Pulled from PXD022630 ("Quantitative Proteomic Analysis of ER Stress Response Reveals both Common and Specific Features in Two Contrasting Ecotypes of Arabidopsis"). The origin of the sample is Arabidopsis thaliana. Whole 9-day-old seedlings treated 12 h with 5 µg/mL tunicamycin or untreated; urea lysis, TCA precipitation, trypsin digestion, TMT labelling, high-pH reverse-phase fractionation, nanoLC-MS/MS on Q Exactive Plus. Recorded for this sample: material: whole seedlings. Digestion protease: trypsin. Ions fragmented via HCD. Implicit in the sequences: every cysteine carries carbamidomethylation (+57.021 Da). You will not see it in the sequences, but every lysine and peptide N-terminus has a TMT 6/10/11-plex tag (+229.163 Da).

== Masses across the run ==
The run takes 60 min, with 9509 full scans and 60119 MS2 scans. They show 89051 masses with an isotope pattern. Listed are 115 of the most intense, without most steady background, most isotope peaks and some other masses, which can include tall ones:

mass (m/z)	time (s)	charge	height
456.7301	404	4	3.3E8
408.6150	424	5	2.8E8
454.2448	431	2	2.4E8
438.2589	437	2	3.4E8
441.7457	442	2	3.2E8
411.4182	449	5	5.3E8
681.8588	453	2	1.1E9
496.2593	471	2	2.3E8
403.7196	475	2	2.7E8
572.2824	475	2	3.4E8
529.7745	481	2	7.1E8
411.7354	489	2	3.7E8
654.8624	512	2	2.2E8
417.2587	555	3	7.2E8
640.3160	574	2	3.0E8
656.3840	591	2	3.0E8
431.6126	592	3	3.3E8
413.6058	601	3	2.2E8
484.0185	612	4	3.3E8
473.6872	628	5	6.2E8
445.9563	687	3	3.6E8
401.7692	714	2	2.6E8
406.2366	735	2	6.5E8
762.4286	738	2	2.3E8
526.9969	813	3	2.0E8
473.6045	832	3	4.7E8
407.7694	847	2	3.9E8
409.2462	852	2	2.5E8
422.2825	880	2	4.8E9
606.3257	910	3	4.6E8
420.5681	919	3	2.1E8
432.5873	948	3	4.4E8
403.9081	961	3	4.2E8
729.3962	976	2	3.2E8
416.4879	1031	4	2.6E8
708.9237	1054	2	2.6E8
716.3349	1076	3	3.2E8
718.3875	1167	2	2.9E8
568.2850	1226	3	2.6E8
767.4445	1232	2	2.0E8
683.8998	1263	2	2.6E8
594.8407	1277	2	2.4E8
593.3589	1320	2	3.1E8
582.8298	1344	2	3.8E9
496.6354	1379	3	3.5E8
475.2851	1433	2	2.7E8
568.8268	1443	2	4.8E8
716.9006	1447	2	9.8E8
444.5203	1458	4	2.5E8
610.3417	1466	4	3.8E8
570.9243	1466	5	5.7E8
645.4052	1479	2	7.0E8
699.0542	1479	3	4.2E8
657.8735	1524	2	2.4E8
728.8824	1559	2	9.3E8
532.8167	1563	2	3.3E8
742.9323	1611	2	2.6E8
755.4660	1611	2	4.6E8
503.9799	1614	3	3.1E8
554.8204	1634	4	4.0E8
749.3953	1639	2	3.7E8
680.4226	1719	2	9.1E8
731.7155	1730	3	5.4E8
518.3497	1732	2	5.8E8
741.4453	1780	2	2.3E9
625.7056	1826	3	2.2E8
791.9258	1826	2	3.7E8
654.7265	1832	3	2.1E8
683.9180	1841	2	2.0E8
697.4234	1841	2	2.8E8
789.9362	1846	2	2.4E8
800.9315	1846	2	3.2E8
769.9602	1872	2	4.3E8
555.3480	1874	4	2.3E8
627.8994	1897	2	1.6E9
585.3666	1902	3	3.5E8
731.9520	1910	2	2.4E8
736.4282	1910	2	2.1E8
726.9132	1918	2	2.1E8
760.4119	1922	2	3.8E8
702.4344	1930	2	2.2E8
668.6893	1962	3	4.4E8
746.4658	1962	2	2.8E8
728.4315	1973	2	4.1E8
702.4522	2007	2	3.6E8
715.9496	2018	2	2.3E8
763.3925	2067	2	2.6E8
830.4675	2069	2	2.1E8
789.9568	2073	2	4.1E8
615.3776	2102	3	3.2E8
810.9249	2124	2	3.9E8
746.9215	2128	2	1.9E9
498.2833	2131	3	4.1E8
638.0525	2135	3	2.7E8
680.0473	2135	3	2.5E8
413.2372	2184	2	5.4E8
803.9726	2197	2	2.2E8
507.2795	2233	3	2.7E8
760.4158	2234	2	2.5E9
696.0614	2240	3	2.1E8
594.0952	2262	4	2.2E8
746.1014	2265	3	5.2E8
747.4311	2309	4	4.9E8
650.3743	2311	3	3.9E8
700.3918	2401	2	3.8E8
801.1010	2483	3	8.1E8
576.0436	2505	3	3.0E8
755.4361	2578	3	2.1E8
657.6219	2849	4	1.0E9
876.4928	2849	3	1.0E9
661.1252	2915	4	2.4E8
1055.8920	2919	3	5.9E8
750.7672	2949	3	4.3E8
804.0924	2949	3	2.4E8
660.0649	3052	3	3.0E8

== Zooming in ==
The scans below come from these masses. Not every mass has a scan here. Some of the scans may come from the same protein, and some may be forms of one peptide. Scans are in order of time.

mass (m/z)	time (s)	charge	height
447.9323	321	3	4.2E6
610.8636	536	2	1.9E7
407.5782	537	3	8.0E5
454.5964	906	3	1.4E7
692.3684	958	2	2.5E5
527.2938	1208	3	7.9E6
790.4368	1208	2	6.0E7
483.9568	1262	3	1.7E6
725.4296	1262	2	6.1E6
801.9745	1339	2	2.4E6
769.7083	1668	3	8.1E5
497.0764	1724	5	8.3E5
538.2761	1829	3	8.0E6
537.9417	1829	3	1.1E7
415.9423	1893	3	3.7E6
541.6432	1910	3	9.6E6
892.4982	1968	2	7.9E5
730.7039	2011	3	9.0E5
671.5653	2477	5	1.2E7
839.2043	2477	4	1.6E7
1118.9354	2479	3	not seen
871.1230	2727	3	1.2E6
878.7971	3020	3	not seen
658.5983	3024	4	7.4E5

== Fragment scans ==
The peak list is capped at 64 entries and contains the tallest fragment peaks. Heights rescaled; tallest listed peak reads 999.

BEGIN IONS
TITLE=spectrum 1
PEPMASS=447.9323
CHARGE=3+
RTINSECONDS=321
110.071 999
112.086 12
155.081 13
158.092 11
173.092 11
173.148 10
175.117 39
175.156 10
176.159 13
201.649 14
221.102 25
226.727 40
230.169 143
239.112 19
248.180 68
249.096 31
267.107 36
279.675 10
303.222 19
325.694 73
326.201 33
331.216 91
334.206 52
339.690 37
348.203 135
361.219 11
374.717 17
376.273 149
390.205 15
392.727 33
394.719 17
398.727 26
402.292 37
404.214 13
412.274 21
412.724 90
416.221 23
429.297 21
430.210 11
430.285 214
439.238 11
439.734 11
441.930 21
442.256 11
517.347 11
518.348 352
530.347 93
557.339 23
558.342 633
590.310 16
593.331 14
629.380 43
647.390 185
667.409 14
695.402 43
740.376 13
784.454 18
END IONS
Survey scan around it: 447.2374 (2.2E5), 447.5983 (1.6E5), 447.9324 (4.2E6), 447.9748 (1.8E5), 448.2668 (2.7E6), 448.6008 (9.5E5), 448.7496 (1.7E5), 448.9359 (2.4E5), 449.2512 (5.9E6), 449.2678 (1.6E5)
Identified fragments: 110.071 (H immonium) | 230.169 (cleaved tag) | 239.112 (internal HE-CO) | 249.096 (internal HE-H2O) | 267.107 (internal HE) | 303.222 (a1) | 331.216 (b1) | 339.690 (b4-NH3²⁺) | 348.203 (b4²⁺) | 376.273 (y1) | 392.727 (y5²⁺) | 402.292 (a2) | 404.214 (b5-NH3²⁺) | 412.274 (b2-H2O) | 412.724 (b5²⁺) | 429.297 (y2-H2O) | 430.285 (b2) | 439.238 (b6-H2O²⁺) | 439.734 (b6-NH3²⁺) | 441.930 (prec-H2O³⁺) | 442.256 (prec-NH3³⁺) | 518.348 (y3) | 530.347 (a3) | 558.342 (b3) | 629.380 (y4-H2O) | 647.390 (y4) | 667.409 (a4) | 695.402 (b4) | 784.454 (y5)
Match: TVQHEAAK
ID confidence: 99%
Protein: Aminopeptidase P1 (APP1, F4JQH3)

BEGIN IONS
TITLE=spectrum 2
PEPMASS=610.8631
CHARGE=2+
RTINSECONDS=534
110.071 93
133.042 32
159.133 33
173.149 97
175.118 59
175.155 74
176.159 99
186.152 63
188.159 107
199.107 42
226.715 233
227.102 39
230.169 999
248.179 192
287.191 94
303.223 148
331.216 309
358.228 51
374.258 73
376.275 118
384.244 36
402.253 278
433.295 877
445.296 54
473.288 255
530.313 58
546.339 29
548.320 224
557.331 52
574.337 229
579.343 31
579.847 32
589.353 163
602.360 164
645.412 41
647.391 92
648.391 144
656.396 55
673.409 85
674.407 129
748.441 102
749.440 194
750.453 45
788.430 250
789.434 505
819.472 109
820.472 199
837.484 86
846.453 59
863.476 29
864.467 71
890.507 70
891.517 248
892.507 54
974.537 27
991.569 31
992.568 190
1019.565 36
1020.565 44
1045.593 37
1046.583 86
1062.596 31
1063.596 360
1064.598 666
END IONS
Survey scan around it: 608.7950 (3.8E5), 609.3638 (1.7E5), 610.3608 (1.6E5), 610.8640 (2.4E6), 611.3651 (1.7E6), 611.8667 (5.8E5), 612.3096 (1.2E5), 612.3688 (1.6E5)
Identified fragments: 230.169 (cleaved tag) | 303.223 (a1) | 331.216 (b1) | 374.258 (a2) | 376.275 (y1) | 384.244 (b2-H2O) | 402.253 (b2) | 433.295 (y2) | 445.296 (a3) | 473.288 (b3) | 530.313 (y3-H2O) | 546.339 (a4) | 548.320 (y3) | 574.337 (b4) | 645.412 (a5) | 647.391 (y4) | 673.409 (b5) | 748.441 (y5) | 788.430 (b6) | 819.472 (y6) | 890.507 (y7)
Match: TAATVDGK
ID confidence: 99%
Protein: N-(sulfonatooxy)alkenimidothioic acid sulfate-lyase (epithionitrile-forming) (ESP, Q8RY71)

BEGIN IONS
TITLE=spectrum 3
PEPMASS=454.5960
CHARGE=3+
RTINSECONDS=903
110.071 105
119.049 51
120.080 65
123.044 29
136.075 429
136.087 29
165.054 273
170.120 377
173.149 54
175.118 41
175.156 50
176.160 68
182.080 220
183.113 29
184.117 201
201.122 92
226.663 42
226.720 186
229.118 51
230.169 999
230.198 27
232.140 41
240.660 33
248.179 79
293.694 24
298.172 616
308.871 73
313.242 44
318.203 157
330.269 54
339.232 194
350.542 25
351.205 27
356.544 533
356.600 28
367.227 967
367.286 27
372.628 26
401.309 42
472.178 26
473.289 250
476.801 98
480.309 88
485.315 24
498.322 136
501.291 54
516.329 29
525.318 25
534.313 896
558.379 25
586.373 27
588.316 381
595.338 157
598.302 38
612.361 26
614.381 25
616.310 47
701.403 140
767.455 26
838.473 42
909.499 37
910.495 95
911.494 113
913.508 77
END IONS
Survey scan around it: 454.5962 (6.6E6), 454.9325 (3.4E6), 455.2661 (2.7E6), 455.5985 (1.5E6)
Identified fragments: 110.071 (H immonium) | 136.075 (Y immonium) | 182.080 (y1) | 184.117 (b1²⁺) | 201.122 (internal ID-CO) | 229.118 (internal ID) | 230.169 (cleaved tag) | 240.660 (b2²⁺) | 298.172 (b3²⁺) | 339.232 (a1) | 367.227 (b1) | 473.289 (internal DK) | 476.801 (b4²⁺) | 480.309 (b2) | 534.313 (b5²⁺) | 586.373 (internal IDK) | 588.316 (internal DKD) | 595.338 (b3) | 701.403 (internal IDKD)
Match: HIDKDLY
ID confidence: 99%
Protein: N-(sulfonatooxy)alkenimidothioic acid sulfate-lyase (epithionitrile-forming) (ESP, Q8RY71)

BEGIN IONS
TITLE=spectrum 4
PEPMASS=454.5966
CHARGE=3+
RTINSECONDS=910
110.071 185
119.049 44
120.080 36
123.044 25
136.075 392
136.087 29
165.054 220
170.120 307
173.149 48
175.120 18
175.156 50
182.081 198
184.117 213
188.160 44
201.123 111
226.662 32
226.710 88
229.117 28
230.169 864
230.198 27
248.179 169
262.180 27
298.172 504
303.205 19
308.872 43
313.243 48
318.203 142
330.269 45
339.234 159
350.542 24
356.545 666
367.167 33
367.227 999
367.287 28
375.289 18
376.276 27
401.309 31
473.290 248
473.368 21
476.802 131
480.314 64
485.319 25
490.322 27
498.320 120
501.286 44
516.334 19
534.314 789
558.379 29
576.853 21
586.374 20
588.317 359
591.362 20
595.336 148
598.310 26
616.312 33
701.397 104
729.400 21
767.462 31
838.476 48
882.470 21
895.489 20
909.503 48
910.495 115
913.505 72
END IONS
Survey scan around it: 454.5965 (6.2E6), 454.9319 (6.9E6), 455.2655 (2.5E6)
The same precursor as scan 3 and at about the same time. The peaks in common include that scan's b1, b1²⁺, b2, b3, b3²⁺, b4²⁺, b5²⁺ and y1.
Identified fragments: 110.071 (H immonium) | 136.075 (Y immonium) | 182.081 (y1) | 184.117 (b1²⁺) | 201.123 (internal ID-CO) | 229.117 (internal ID) | 230.169 (cleaved tag) | 298.172 (b3²⁺) | 339.234 (a1) | 367.227 (b1) | 473.290 (internal DK) | 476.802 (b4²⁺) | 480.314 (b2) | 534.314 (b5²⁺) | 586.374 (internal IDK) | 588.317 (internal DKD) | 595.336 (b3) | 701.397 (internal IDKD) | 882.470 (y5)
Match: HIDKDLY
ID confidence: 99%
Protein: N-(sulfonatooxy)alkenimidothioic acid sulfate-lyase (epithionitrile-forming) (ESP, Q8RY71)

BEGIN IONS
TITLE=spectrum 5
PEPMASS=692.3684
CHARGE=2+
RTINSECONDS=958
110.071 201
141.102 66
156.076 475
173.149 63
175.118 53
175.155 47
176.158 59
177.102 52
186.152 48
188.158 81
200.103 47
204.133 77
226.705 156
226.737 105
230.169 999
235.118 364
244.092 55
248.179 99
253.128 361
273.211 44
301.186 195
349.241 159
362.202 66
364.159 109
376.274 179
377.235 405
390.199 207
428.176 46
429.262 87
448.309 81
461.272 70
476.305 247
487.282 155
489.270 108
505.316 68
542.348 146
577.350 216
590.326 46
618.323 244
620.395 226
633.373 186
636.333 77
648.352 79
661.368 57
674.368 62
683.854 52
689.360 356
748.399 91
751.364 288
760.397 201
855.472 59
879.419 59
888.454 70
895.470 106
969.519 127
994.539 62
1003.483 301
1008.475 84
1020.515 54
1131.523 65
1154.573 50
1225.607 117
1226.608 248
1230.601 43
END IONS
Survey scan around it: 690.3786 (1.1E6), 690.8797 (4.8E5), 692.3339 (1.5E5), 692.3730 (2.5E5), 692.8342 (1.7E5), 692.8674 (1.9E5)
Identified fragments: 230.169 (cleaved tag) | 362.202 (a1) | 376.274 (y1) | 390.199 (b1) | 461.272 (a2) | 489.270 (b2) | 505.316 (y2) | 618.323 (b3-H2O) | 633.373 (y3) | 636.333 (b3) | 683.854 (prec-NH3²⁺) | 748.399 (y4) | 751.364 (b4) | 879.419 (b5) | 895.470 (y5) | 994.539 (y6) | 1008.475 (b6)
Match: CVFDQEK
ID confidence: 99%
Protein: Large ribosomal subunit protein eL38z/eL38y (RPL38A, O22860)

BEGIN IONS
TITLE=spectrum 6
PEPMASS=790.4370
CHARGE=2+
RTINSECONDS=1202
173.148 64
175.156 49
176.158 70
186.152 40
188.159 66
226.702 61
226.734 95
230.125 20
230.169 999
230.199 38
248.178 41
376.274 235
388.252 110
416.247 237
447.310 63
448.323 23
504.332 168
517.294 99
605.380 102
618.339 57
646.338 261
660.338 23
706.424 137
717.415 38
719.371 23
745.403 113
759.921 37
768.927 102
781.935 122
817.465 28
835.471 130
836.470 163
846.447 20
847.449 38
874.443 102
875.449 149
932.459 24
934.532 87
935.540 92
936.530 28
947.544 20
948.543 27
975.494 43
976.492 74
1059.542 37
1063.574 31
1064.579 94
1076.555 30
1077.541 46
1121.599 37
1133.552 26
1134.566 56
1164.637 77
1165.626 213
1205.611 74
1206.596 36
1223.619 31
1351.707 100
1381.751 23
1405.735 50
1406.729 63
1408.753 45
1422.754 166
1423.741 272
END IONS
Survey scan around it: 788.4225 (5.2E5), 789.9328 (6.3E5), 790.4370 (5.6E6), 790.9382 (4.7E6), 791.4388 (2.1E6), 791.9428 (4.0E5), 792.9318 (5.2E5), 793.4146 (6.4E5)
Identified fragments: 230.169 (cleaved tag) | 376.274 (y1) | 388.252 (a1) | 416.247 (b1) | 447.310 (y2) | 504.332 (y3) | 517.294 (b2) | 605.380 (y4) | 618.339 (a3) | 646.338 (b3) | 706.424 (y5) | 717.415 (a4) | 745.403 (b4) | 781.935 (prec-NH3²⁺) | 817.465 (y6-H2O) | 835.471 (y6) | 846.447 (a5) | 874.443 (b5) | 934.532 (y7) | 935.540 (y7 13C) | 936.530 (y7 13C2) | 975.494 (b6) | 1063.574 (y8) | 1076.555 (b7) | 1133.552 (b8) | 1164.637 (y9)
Match: WTEVETTGAK
ID confidence: 99%
Protein: N-(sulfonatooxy)alkenimidothioic acid sulfate-lyase (epithionitrile-forming) (ESP, Q8RY71)

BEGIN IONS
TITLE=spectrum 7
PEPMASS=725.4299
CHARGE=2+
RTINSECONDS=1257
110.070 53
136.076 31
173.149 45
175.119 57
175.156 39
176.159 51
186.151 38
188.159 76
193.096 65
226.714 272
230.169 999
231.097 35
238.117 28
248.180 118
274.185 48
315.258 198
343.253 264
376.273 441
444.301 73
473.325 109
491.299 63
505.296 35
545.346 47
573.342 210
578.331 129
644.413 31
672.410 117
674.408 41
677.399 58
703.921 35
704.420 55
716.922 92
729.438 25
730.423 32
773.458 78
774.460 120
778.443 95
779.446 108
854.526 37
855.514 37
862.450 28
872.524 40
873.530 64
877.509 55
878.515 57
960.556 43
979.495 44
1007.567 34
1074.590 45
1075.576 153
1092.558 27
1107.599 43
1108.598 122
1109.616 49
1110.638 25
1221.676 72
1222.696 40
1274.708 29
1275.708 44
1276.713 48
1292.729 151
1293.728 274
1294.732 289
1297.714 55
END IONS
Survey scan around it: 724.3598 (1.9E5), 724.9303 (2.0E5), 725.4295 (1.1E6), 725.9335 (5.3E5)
Identified fragments: 230.169 (cleaved tag) | 315.258 (a1) | 343.253 (b1) | 376.273 (y1) | 444.301 (b2) | 491.299 (y2) | 545.346 (a3) | 573.342 (b3) | 578.331 (y3) | 644.413 (a4) | 672.410 (b4) | 677.399 (y4) | 716.922 (prec-NH3²⁺) | 773.458 (b5) | 778.443 (y5) | 872.524 (b6) | 877.509 (y6) | 878.515 (y6 13C) | 1074.590 (b8) | 1107.599 (y8)
Match: LTEVTVSDK
ID confidence: 99%
Protein: Aminopeptidase P1 (APP1, F4JQH3)

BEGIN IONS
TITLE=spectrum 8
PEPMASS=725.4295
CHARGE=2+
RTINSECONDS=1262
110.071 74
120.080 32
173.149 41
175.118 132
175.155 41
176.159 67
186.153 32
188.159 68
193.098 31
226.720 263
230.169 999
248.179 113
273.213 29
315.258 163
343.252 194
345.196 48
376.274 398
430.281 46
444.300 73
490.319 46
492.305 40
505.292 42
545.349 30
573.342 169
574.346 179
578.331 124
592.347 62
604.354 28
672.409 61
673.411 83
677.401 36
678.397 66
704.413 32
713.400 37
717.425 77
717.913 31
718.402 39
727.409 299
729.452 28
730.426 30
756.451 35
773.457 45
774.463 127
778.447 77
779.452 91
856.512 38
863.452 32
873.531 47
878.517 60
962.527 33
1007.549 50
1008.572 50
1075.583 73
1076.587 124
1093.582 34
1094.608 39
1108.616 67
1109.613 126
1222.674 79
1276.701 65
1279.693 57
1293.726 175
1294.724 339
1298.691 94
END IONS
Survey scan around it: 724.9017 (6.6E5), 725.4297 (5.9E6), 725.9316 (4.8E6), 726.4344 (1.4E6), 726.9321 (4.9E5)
The same precursor as scan 7 and at about the same time. Shared peaks include that scan's b2, b3, b4, b5, y1, y3, y4 and y5.
Identified fragments: 230.169 (cleaved tag) | 315.258 (a1) | 343.252 (b1) | 376.274 (y1) | 444.300 (b2) | 545.349 (a3) | 573.342 (b3) | 578.331 (y3) | 672.409 (b4) | 677.401 (y4) | 773.457 (b5) | 778.447 (y5)
Match: LTEVTVSDK
ID confidence: 99%
Protein: Aminopeptidase P1 (APP1, F4JQH3)

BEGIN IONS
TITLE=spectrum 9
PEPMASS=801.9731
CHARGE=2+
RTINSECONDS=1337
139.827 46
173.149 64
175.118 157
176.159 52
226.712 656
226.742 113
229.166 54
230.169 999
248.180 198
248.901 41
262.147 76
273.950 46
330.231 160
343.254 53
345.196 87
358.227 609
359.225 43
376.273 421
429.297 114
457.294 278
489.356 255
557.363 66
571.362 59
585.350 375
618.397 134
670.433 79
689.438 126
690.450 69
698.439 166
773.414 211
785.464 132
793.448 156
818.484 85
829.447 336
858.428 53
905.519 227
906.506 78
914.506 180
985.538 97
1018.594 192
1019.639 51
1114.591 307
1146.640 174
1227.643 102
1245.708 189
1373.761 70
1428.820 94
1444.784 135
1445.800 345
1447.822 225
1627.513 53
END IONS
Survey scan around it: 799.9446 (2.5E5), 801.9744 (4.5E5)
Identified fragments: 230.169 (cleaved tag) | 330.231 (a1) | 358.227 (b1) | 359.225 (b1 13C) | 376.273 (y1) | 429.297 (a2) | 457.294 (b2) | 489.356 (y2) | 557.363 (a3) | 585.350 (b3) | 618.397 (y3) | 670.433 (a4) | 689.438 (y4) | 690.450 (y4 13C) | 698.439 (b4) | 785.464 (b5) | 793.448 (prec-NH3²⁺) | 818.484 (y5) | 905.519 (y6) | 914.506 (b6) | 985.538 (b7) | 1018.594 (y7) | 1114.591 (b8) | 1146.640 (y8) | 1227.643 (b9) | 1245.708 (y9)
Match: QVQLSEAEIK
ID confidence: 99%
Protein: Serine/threonine-protein phosphatase PP1 isozyme 4 (TOPP4, P48484)

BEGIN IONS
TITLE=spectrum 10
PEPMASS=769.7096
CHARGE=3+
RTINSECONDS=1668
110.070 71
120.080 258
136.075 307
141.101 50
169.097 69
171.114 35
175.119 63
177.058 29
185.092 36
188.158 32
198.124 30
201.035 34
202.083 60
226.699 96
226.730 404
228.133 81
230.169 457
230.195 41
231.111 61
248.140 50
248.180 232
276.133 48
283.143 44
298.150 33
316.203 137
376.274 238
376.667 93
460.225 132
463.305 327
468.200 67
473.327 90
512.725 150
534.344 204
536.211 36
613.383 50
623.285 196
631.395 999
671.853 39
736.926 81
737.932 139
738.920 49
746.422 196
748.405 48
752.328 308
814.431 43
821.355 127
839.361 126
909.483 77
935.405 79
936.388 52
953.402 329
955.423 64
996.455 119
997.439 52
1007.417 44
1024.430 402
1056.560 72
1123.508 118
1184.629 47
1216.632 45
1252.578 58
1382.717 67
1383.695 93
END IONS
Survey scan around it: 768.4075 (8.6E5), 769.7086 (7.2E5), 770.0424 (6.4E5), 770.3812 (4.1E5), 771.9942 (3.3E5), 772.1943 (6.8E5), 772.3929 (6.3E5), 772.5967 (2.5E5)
Identified fragments: 120.080 (F immonium) | 136.075 (Y immonium) | 141.101 (internal PA-CO) | 169.097 (internal PA) | 171.114 (internal AV) | 202.083 (internal SN) | 228.133 (internal VQ) | 230.169 (cleaved tag) | 248.140 (internal QF-CO) | 276.133 (internal QF) | 316.203 (y4²⁺) | 376.274 (y1) | 460.225 (b2) | 463.305 (y2) | 534.344 (y3) | 613.383 (y4-H2O) | 623.285 (b3) | 631.395 (y4) | 746.422 (y5) | 752.328 (b4) | 821.355 (b5-H2O) | 839.361 (b5) | 909.483 (y6) | 953.402 (b6) | 996.455 (a7) | 1007.417 (b7-NH3) | 1024.430 (b7) | 1056.560 (y7) | 1123.508 (b8)
Match: DDYESNAVQFYDPASK
ID confidence: 99%
Protein: N-(sulfonatooxy)alkenimidothioic acid sulfate-lyase (epithionitrile-forming) (ESP, Q8RY71)

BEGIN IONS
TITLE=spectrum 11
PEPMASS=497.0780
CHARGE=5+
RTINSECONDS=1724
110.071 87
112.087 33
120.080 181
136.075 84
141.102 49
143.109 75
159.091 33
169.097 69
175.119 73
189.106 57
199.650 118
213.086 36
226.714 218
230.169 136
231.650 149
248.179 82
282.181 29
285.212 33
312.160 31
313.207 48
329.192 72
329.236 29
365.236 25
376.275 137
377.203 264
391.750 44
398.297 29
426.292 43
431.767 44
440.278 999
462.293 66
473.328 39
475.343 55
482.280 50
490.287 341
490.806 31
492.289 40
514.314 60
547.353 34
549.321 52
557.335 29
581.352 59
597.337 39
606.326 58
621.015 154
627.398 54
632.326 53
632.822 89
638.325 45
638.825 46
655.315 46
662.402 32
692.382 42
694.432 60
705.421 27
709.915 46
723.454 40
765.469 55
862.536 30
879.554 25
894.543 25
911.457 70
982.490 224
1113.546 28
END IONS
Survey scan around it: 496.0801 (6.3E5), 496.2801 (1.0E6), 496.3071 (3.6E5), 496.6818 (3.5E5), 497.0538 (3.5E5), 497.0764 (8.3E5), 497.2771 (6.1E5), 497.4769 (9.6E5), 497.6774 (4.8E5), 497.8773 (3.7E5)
Identified fragments: 112.087 (R-NH3 immonium) | 141.102 (internal PA-CO) | 169.097 (internal PA) | 175.119 (y1) | 213.086 (internal PD) | 230.169 (cleaved tag) | 282.181 (internal PAL) | 312.160 (y3-NH3) | 329.192 (y3) | 377.203 (b1) | 391.750 (y7²⁺) | 426.292 (b2-CH4SO) | 431.767 (y8-NH3²⁺) | 440.278 (y8²⁺) | 462.293 (a2) | 490.287 (b2) | 557.335 (b3-CH4SO) | 581.352 (y5-NH3) | 597.337 (y16³⁺) | 621.015 (y17³⁺) | 638.325 (b9²⁺) | 638.825 (b9²⁺ 13C) | 692.382 (b4) | 694.432 (y6-NH3) | 709.915 (y13²⁺) | 765.469 (y7-NH3) | 862.536 (y8-NH3) | 879.554 (y8)
Match: M(+15.99)IMATNRPDVLDPALLRPGR
ID confidence: 99%
Protein: 26S proteasome regulatory subunit 10B homolog A (RPT4A, Q9SEI3) (or a close relative)

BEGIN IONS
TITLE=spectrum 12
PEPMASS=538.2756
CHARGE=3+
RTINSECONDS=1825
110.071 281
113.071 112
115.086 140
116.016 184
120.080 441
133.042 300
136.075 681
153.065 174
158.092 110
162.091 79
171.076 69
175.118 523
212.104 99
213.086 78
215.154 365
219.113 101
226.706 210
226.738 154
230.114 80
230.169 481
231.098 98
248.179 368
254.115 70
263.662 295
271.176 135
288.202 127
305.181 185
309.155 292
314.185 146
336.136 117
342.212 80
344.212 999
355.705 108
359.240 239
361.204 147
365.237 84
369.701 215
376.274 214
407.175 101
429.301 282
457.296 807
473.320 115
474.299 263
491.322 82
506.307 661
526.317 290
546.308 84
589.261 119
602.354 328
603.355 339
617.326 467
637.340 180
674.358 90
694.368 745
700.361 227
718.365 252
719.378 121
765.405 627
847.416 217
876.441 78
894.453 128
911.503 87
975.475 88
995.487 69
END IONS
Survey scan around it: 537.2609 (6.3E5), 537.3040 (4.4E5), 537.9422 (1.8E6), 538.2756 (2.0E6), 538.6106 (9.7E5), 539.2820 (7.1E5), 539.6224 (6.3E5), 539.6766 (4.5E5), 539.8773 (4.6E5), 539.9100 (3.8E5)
Identified fragments: 120.080 (F immonium) | 133.042 (C(cam) immonium) | 158.092 (y1-NH3) | 175.118 (y1) | 213.086 (internal TE-H2O) | 219.113 (internal FA) | 230.169 (cleaved tag) | 231.098 (internal TE) | 271.176 (y2-NH3) | 288.202 (y2) | 336.136 (internal GMF) | 342.212 (y3-NH3) | 344.212 (b1) | 359.240 (y3) | 407.175 (internal AGMF) | 429.301 (a2) | 457.296 (b2) | 506.307 (y4) | 617.326 (b3) | 694.368 (y6) | 700.361 (b4-H2O) | 765.405 (y7) | 847.416 (b5) | 876.441 (y8-H2O) | 894.453 (y8) | 975.475 (b7) | 995.487 (y9)
Match: NICTEAGMFAIR via the M+1 peak
ID confidence: 99%
Protein: 26S proteasome regulatory subunit 10B homolog A (RPT4A, Q9SEI3) (or a close relative)

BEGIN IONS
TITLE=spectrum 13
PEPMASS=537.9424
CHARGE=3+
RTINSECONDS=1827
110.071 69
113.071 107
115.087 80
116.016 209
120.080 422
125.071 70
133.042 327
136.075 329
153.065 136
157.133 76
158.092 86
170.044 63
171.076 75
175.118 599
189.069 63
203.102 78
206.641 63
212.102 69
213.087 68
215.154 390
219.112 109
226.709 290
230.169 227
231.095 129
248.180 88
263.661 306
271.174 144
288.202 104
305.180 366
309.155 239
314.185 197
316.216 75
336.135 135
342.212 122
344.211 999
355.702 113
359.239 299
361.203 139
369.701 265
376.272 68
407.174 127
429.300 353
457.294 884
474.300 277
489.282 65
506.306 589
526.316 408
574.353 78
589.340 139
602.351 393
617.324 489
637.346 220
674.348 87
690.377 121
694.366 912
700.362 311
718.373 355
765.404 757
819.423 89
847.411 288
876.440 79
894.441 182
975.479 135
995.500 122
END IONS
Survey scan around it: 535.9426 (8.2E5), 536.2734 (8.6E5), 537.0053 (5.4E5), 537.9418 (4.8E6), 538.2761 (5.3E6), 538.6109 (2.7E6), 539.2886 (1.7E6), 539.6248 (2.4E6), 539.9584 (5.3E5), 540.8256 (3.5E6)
Identified fragments: 120.080 (F immonium) | 133.042 (C(cam) immonium) | 158.092 (y1-NH3) | 175.118 (y1) | 189.069 (internal GM) | 203.102 (internal TE-CO) | 213.087 (internal TE-H2O) | 219.112 (internal FA) | 230.169 (cleaved tag) | 231.095 (internal TE) | 271.174 (y2-NH3) | 288.202 (y2) | 316.216 (a1) | 336.135 (internal GMF) | 342.212 (y3-NH3) | 344.211 (b1) | 359.239 (y3) | 407.174 (internal AGMF) | 429.300 (a2) | 457.294 (b2) | 489.282 (y4-NH3) | 506.306 (y4) | 617.324 (b3) | 637.346 (y5) | 690.377 (a4) | 694.366 (y6) | 700.362 (b4-H2O) | 718.373 (b4) | 765.404 (y7) | 819.423 (a5) | 847.411 (b5) | 876.440 (y8-H2O) | 894.441 (y8) | 975.479 (b7) | 995.500 (y9)
Match: NICTEAGMFAIR
ID confidence: 99%
Protein: 26S proteasome regulatory subunit 10B homolog A (RPT4A, Q9SEI3) (or a close relative)

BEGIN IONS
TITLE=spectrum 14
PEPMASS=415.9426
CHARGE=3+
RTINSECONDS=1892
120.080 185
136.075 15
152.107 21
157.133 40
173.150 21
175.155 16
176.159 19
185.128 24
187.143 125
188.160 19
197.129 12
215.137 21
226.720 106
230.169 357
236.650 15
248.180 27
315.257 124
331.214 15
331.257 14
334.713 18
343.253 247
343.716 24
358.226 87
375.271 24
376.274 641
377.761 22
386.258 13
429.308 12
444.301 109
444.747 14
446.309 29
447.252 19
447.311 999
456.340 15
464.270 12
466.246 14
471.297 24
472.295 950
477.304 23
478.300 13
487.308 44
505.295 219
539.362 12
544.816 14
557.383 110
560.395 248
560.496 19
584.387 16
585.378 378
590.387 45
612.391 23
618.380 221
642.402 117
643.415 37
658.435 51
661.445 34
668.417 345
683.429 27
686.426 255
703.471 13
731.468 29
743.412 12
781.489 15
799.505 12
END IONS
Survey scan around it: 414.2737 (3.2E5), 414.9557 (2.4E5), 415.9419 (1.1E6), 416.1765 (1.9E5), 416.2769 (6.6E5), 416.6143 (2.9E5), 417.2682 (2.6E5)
Identified fragments: 157.133 (internal LA-CO) | 185.128 (internal LA) | 187.143 (internal IT-CO) | 197.129 (internal IT-H2O) | 215.137 (internal IT) | 230.169 (cleaved tag) | 315.257 (a1) | 343.253 (b1) | 376.274 (y1) | 444.301 (a2) | 447.311 (y2) | 472.295 (b2) | 557.383 (a3) | 560.395 (y3) | 585.378 (b3) | 658.435 (a4) | 661.445 (y4) | 668.417 (b4-H2O) | 686.426 (b4) | 799.505 (b5)
Match: IEITLAK
ID confidence: 99%
Protein: Alba DNA/RNA-binding protein (IRP5, Q9LP53)

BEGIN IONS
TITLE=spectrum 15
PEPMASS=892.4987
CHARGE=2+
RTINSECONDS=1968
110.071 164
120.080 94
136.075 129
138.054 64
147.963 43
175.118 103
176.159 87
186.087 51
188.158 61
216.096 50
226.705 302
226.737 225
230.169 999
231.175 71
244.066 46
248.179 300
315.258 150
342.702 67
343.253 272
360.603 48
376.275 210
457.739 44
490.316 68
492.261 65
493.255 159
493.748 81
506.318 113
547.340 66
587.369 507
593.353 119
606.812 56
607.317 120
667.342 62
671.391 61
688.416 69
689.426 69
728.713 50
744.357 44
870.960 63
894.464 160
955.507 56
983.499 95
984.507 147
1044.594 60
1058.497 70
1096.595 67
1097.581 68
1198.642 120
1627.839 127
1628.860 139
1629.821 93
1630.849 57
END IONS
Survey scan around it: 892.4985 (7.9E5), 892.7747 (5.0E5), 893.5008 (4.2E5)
Identified fragments: 120.080 (F immonium) | 136.075 (Y immonium) | 230.169 (cleaved tag) | 231.175 (cleaved tag 13C) | 315.258 (a1) | 343.253 (b1) | 376.275 (y1) | 490.316 (y2) | 506.318 (b2) | 587.369 (y3) | 593.353 (b3) | 671.391 (y4-NH3) | 688.416 (y4) | 955.507 (a7) | 983.499 (b7) | 1044.594 (y8) | 1096.595 (b8) | 1097.581 (b8 13C)
Match: LYSFGGELTPNK
ID confidence: 99%
Protein: N-(sulfonatooxy)alkenimidothioic acid sulfate-lyase (epithionitrile-forming) (ESP, Q8RY71)

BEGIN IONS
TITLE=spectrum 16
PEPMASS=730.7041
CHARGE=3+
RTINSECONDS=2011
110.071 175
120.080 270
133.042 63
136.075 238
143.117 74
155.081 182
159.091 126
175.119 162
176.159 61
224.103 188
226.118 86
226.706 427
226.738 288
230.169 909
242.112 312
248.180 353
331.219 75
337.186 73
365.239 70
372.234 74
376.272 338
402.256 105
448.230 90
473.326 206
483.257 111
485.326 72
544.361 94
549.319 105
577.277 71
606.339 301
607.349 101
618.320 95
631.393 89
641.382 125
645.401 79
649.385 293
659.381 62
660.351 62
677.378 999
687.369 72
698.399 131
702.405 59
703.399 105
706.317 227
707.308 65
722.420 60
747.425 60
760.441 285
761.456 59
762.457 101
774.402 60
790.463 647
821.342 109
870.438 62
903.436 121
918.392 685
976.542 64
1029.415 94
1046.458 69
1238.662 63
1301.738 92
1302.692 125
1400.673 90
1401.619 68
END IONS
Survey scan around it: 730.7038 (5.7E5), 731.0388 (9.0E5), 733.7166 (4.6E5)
Identified fragments: 120.080 (F immonium) | 133.042 (C(cam) immonium) | 175.119 (y1) | 224.103 (internal PGS-H2O) | 230.169 (cleaved tag) | 242.112 (internal PGS) | 331.219 (b1) | 402.256 (b2) | 448.230 (y3) | 483.257 (internal PGSLQ) | 549.319 (b3) | 577.277 (y4) | 606.339 (b4) | 607.349 (b4 13C) | 649.385 (a5) | 659.381 (b5-H2O) | 677.378 (b5) | 706.317 (y5) | 707.308 (y5 13C) | 790.463 (b6) | 821.342 (y6) | 918.392 (y7) | 1029.415 (y8-NH3) | 1046.458 (y8) | 1400.673 (y12)
Match: TAFGAIPGSLQPDEELCR
ID confidence: 99%
Protein: Digalactosyldiacylglycerol synthase 2, chloroplastic (DGD2, Q8W1S1)

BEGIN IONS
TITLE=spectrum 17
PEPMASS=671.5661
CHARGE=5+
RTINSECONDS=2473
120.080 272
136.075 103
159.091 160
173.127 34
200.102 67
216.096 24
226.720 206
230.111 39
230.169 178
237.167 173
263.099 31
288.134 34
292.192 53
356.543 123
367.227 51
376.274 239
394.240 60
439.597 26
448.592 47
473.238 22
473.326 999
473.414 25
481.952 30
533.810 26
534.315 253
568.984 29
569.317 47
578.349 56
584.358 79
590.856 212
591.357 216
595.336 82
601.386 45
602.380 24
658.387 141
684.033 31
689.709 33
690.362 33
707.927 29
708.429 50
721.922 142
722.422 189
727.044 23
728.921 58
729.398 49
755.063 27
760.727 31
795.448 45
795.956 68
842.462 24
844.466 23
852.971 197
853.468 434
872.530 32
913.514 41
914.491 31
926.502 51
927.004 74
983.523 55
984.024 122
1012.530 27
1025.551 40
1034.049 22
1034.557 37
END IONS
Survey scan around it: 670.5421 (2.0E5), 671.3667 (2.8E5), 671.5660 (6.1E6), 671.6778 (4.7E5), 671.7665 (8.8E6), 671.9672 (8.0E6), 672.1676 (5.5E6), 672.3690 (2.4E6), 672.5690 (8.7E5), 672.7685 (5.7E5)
Relative to scan 4, this peptide measures about 1992.03 Da heavier. Recurring here: that scan's b1, b3 and b5²⁺.
Identified fragments: 120.080 (F immonium) | 136.075 (Y immonium) | 159.091 (W immonium) | 200.102 (internal AQ) | 216.096 (internal NT) | 230.111 (internal TQ) | 230.169 (cleaved tag) | 237.167 (y2²⁺) | 263.099 (internal FD) | 288.134 (internal TW) | 356.543 (b5³⁺) | 367.227 (b1) | 376.274 (y1) | 394.240 (b6³⁺) | 448.592 (b7³⁺) | 473.326 (y2) | 534.315 (b5²⁺) | 568.984 (b10³⁺) | 569.317 (b10³⁺ 13C) | 584.358 (y3-NH3) | 590.856 (b6²⁺) | 591.357 (b6²⁺ 13C) | 595.336 (b3) | 601.386 (y3) | 602.380 (y3 13C) | 689.709 (b13³⁺) | 721.922 (b8²⁺) | 722.422 (b8²⁺ 13C) | 795.448 (b9²⁺) | 795.956 (b9²⁺ 13C) | 844.466 (b10-NH3²⁺) | 852.971 (b10²⁺) | 872.530 (y6) | 926.502 (b11²⁺) | 927.004 (b11²⁺ 13C) | 983.523 (b12²⁺) | 984.024 (b12²⁺ 13C) | 1034.049 (b13²⁺) | 1034.557 (b13²⁺ 13C)
Match: HIDKDLYVFDFNTQTWSIAQPK
ID confidence: 99%
Protein: N-(sulfonatooxy)alkenimidothioic acid sulfate-lyase (epithionitrile-forming) (ESP, Q8RY71)

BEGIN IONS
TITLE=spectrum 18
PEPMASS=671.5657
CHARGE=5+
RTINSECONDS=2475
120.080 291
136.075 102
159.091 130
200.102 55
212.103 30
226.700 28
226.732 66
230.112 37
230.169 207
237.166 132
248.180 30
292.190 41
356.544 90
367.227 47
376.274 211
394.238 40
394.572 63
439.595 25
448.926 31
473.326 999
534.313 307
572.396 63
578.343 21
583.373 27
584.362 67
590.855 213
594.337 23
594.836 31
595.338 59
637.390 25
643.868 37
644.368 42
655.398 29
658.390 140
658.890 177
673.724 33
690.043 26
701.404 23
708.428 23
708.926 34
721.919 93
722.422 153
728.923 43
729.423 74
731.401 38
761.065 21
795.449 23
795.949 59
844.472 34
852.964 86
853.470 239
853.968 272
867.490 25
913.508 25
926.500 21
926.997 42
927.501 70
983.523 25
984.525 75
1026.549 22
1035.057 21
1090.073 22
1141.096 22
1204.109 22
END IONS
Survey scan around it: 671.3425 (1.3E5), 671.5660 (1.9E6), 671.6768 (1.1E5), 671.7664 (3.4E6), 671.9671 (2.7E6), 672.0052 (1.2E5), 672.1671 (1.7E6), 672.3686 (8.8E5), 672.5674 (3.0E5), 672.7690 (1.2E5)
Same precursor as scan 17 and at about the same time. The peaks in common include that scan's b8²⁺, b9²⁺, b10²⁺, b11²⁺, b12²⁺, y1, y2 and y2²⁺.
Identified fragments: 120.080 (F immonium) | 136.075 (Y immonium) | 159.091 (W immonium) | 200.102 (internal AQ) | 212.103 (internal TQ-H2O) | 230.112 (internal TQ) | 230.169 (cleaved tag) | 237.166 (y2²⁺) | 356.544 (b5³⁺) | 367.227 (b1) | 376.274 (y1) | 394.238 (b6³⁺) | 473.326 (y2) | 534.313 (b5²⁺) | 583.373 (y3-H2O) | 584.362 (y3-NH3) | 590.855 (b6²⁺) | 595.338 (b3) | 644.368 (y9²⁺) | 655.398 (y4-NH3) | 701.404 (internal IDKD) | 721.919 (b8²⁺) | 722.422 (b8²⁺ 13C) | 795.449 (b9²⁺) | 852.964 (b10²⁺) | 926.500 (b11²⁺) | 926.997 (b11²⁺ 13C) | 927.501 (b11²⁺ 13C2) | 983.523 (b12²⁺)
Match: HIDKDLYVFDFNTQTWSIAQPK
ID confidence: 99%
Protein: N-(sulfonatooxy)alkenimidothioic acid sulfate-lyase (epithionitrile-forming) (ESP, Q8RY71)

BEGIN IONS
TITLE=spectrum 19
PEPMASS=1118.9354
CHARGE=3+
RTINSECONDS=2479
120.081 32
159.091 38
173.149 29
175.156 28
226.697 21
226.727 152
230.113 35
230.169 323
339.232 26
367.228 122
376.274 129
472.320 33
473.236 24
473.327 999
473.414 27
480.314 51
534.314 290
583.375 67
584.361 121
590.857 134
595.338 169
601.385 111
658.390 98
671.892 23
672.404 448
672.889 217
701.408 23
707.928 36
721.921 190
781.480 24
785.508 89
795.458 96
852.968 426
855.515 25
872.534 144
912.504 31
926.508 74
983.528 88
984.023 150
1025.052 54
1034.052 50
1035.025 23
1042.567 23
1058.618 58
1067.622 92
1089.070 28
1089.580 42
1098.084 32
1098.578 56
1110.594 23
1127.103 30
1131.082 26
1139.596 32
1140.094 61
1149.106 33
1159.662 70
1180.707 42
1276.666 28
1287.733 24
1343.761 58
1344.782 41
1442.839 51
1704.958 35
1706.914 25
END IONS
Identified fragments: 120.081 (F immonium) | 159.091 (W immonium) | 230.113 (internal TQ) | 230.169 (cleaved tag) | 339.232 (a1) | 367.228 (b1) | 376.274 (y1) | 473.327 (y2) | 480.314 (b2) | 534.314 (b5²⁺) | 583.375 (y3-H2O) | 584.361 (y3-NH3) | 590.857 (b6²⁺) | 595.338 (b3) | 601.385 (y3) | 701.408 (internal IDKD) | 721.921 (b8²⁺) | 785.508 (y5) | 795.458 (b9²⁺) | 852.968 (b10²⁺) | 855.515 (y6-NH3) | 872.534 (y6) | 926.508 (b11²⁺) | 983.528 (b12²⁺) | 984.023 (b12²⁺ 13C) | 1025.052 (b13-H2O²⁺) | 1034.052 (b13²⁺) | 1058.618 (y7) | 1067.622 (b5) | 1089.070 (b14-H2O²⁺) | 1089.580 (b14-H2O²⁺ 13C) | 1098.084 (b14²⁺) | 1098.578 (b14²⁺ 13C) | 1139.596 (b15-H2O²⁺) | 1140.094 (b15-NH3²⁺) | 1159.662 (y8) | 1180.707 (b6) | 1287.733 (y9) | 1343.761 (b7) | 1344.782 (b7 13C) | 1442.839 (b8)
Match: HIDKDLYVFDFNTQTWSIAQPK via the M+1 peak
ID confidence: 70%
Lower-ranked matches: HIDKDLYVFDFN(+0.98)TQTWSIAQPK 15%; HIDKDLYVFDFNTQ(+0.98)TWSIAQPK 10%
The 1 Da shift has two readings: isotope or deamidation.
Protein: N-(sulfonatooxy)alkenimidothioic acid sulfate-lyase (epithionitrile-forming) (ESP, Q8RY71)

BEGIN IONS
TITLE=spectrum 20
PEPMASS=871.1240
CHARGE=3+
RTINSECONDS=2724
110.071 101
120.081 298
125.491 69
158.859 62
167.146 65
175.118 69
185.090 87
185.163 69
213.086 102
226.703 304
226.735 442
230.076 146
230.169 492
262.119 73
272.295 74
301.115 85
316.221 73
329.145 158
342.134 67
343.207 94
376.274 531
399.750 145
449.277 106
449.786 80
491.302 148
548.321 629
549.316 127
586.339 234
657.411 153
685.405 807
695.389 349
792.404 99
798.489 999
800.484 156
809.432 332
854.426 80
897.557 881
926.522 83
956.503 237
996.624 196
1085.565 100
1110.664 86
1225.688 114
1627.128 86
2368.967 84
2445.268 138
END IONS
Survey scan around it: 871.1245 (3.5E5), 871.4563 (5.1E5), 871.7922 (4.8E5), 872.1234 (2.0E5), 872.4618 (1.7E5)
Identified fragments: 120.081 (F immonium) | 230.076 (internal ND) | 230.169 (cleaved tag) | 262.119 (internal FN) | 301.115 (internal NDA) | 329.145 (internal VND) | 376.274 (y1) | 491.302 (y2) | 548.321 (y3) | 549.316 (y3 13C) | 586.339 (b3) | 657.411 (a4) | 685.405 (b4) | 695.389 (y4) | 792.404 (y5-NH3) | 798.489 (b5) | 809.432 (y5) | 897.557 (b6) | 956.503 (y6) | 996.624 (b7) | 1110.664 (b8) | 1225.688 (b9)
Match: LENVLVVNDAETEFNFGDK
ID confidence: 99%
Protein: Aminopeptidase P1 (APP1, F4JQH3)

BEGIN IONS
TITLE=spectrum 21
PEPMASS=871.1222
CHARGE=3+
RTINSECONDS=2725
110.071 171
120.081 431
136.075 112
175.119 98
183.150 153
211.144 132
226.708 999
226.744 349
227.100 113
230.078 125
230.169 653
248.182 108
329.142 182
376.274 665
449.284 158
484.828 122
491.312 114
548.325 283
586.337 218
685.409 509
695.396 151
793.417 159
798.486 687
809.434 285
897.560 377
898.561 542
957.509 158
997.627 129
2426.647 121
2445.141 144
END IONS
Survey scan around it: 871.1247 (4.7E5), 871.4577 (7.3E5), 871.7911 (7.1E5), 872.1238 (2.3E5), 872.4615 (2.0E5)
Same precursor as scan 20 and at about the same time. Shared peaks include scan 20's b4, b5, b6, y1, y2, y3, y4 and y5.
Identified fragments: 120.081 (F immonium) | 230.078 (internal ND) | 230.169 (cleaved tag) | 329.142 (internal VND) | 376.274 (y1) | 491.312 (y2) | 548.325 (y3) | 586.337 (b3) | 685.409 (b4) | 695.396 (y4) | 798.486 (b5) | 809.434 (y5) | 897.560 (b6)
Match: LENVLVVNDAETEFNFGDK
ID confidence: 99%
Protein: Aminopeptidase P1 (APP1, F4JQH3)

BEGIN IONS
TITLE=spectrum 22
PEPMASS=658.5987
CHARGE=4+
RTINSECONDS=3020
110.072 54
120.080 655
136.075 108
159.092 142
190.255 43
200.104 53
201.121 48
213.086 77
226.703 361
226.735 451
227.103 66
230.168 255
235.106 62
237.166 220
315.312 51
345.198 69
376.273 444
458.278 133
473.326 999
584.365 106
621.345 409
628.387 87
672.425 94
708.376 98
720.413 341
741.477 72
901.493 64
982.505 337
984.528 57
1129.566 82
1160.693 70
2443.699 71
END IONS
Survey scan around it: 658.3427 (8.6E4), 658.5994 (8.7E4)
Against scan 18, the neutral mass is about 722.43 Da lighter. Shared peaks include that scan's y1, y2 and y2²⁺.
Identified fragments: 120.080 (F immonium) | 136.075 (Y immonium) | 159.092 (W immonium) | 200.104 (internal AQ) | 201.121 (internal SI) | 230.168 (cleaved tag) | 237.166 (y2²⁺) | 345.198 (b1) | 376.273 (y1) | 458.278 (b2) | 473.326 (y2) | 584.365 (y3-NH3) | 621.345 (b3) | 672.425 (y4) | 720.413 (b4) | 982.505 (b6) | 1129.566 (b7)
Match: DLYVFDFNTQTWSIAQPK
ID confidence: 99%
Protein: N-(sulfonatooxy)alkenimidothioic acid sulfate-lyase (epithionitrile-forming) (ESP, Q8RY71)

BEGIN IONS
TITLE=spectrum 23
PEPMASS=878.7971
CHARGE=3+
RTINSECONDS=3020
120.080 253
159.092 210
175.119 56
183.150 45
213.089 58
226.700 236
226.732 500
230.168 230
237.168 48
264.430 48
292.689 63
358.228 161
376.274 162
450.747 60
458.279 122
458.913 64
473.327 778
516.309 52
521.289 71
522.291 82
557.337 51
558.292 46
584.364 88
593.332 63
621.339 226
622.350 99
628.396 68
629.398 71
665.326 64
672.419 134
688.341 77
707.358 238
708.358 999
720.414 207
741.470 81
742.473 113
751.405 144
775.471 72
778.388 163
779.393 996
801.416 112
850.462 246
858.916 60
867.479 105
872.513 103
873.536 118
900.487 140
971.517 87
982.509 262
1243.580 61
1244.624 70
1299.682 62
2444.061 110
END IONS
Identified fragments: 120.080 (F immonium) | 159.092 (W immonium) | 230.168 (cleaved tag) | 237.168 (y2²⁺) | 292.689 (y3-NH3²⁺) | 376.274 (y1) | 458.279 (b2) | 473.327 (y2) | 521.289 (y7-NH3²⁺) | 584.364 (y3-NH3) | 593.332 (a3) | 621.339 (b3) | 622.350 (b3 13C) | 672.419 (y4) | 720.414 (b4) | 867.479 (b5) | 872.513 (y6) | 982.509 (b6)
Match: DLYVFDFNTQTWSIAQPK via the M+3 peak
ID confidence: 70%
Lower-ranked matches: DLYVFDFN(+0.98)TQTWSIAQPK via the M+2 peak 20%
The 1 Da shift has two readings: isotope or deamidation.
Protein: N-(sulfonatooxy)alkenimidothioic acid sulfate-lyase (epithionitrile-forming) (ESP, Q8RY71)

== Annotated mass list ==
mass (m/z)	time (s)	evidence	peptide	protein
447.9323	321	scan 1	TVQHEAAK	APP1
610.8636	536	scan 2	TAATVDGK	ESP
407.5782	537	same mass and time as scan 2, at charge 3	TAATVDGK	ESP
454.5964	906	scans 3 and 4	HIDKDLY	ESP
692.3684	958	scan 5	CVFDQEK	RPL38A
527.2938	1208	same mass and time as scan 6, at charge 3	WTEVETTGAK	ESP
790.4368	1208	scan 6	WTEVETTGAK	ESP
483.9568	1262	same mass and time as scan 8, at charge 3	LTEVTVSDK	APP1
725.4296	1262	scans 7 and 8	LTEVTVSDK	APP1
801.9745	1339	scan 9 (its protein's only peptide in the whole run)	QVQLSEAEIK	TOPP4 (rests on one peptide)
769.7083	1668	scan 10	DDYESNAVQFYDPASK	ESP
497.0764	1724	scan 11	M(+15.99)IMATNRPDVLDPALLRPGR	RPT4A (or a close relative)
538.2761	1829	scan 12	NICTEAGMFAIR via the M+1 peak	RPT4A (or a close relative)
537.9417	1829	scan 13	NICTEAGMFAIR	RPT4A (or a close relative)
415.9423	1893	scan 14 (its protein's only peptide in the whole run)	IEITLAK	IRP5 (rests on one peptide)
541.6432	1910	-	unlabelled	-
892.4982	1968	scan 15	LYSFGGELTPNK	ESP
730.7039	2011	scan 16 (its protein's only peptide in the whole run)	TAFGAIPGSLQPDEELCR	DGD2 (rests on one peptide)
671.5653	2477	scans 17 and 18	HIDKDLYVFDFNTQTWSIAQPK	ESP
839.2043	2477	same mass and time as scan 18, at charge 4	HIDKDLYVFDFNTQTWSIAQPK	ESP
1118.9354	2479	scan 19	HIDKDLYVFDFNTQTWSIAQPK via the M+1 peak (uncertain)	ESP
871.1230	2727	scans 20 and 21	LENVLVVNDAETEFNFGDK	APP1
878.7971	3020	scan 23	DLYVFDFNTQTWSIAQPK via the M+3 peak (uncertain)	ESP
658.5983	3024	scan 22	DLYVFDFNTQTWSIAQPK	ESP

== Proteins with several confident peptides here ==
- Scans 1, 7, 8, 20 and 21: 3 peptides of Aminopeptidase P1 (APP1, F4JQH3). These scans cover residues 273-280, 382-390 and 562-580 of its 645 residues.
- Scans 2, 3, 4, 6, 10, 15, 17, 18, 19, 22 and 23: 7 peptides of N-(sulfonatooxy)alkenimidothioic acid sulfate-lyase (epithionitrile-forming) (ESP, Q8RY71). These scans cover residues 35-68, 212-227, 229-238 and 307-314 of its 341 residues.
- Scans 11, 12 and 13: 2 peptides of 26S proteasome regulatory subunit 10B homolog A (RPT4A, Q9SEI3). These scans cover residues 281-300 and 351-362 of its 399 residues. Each could also come from a close relative.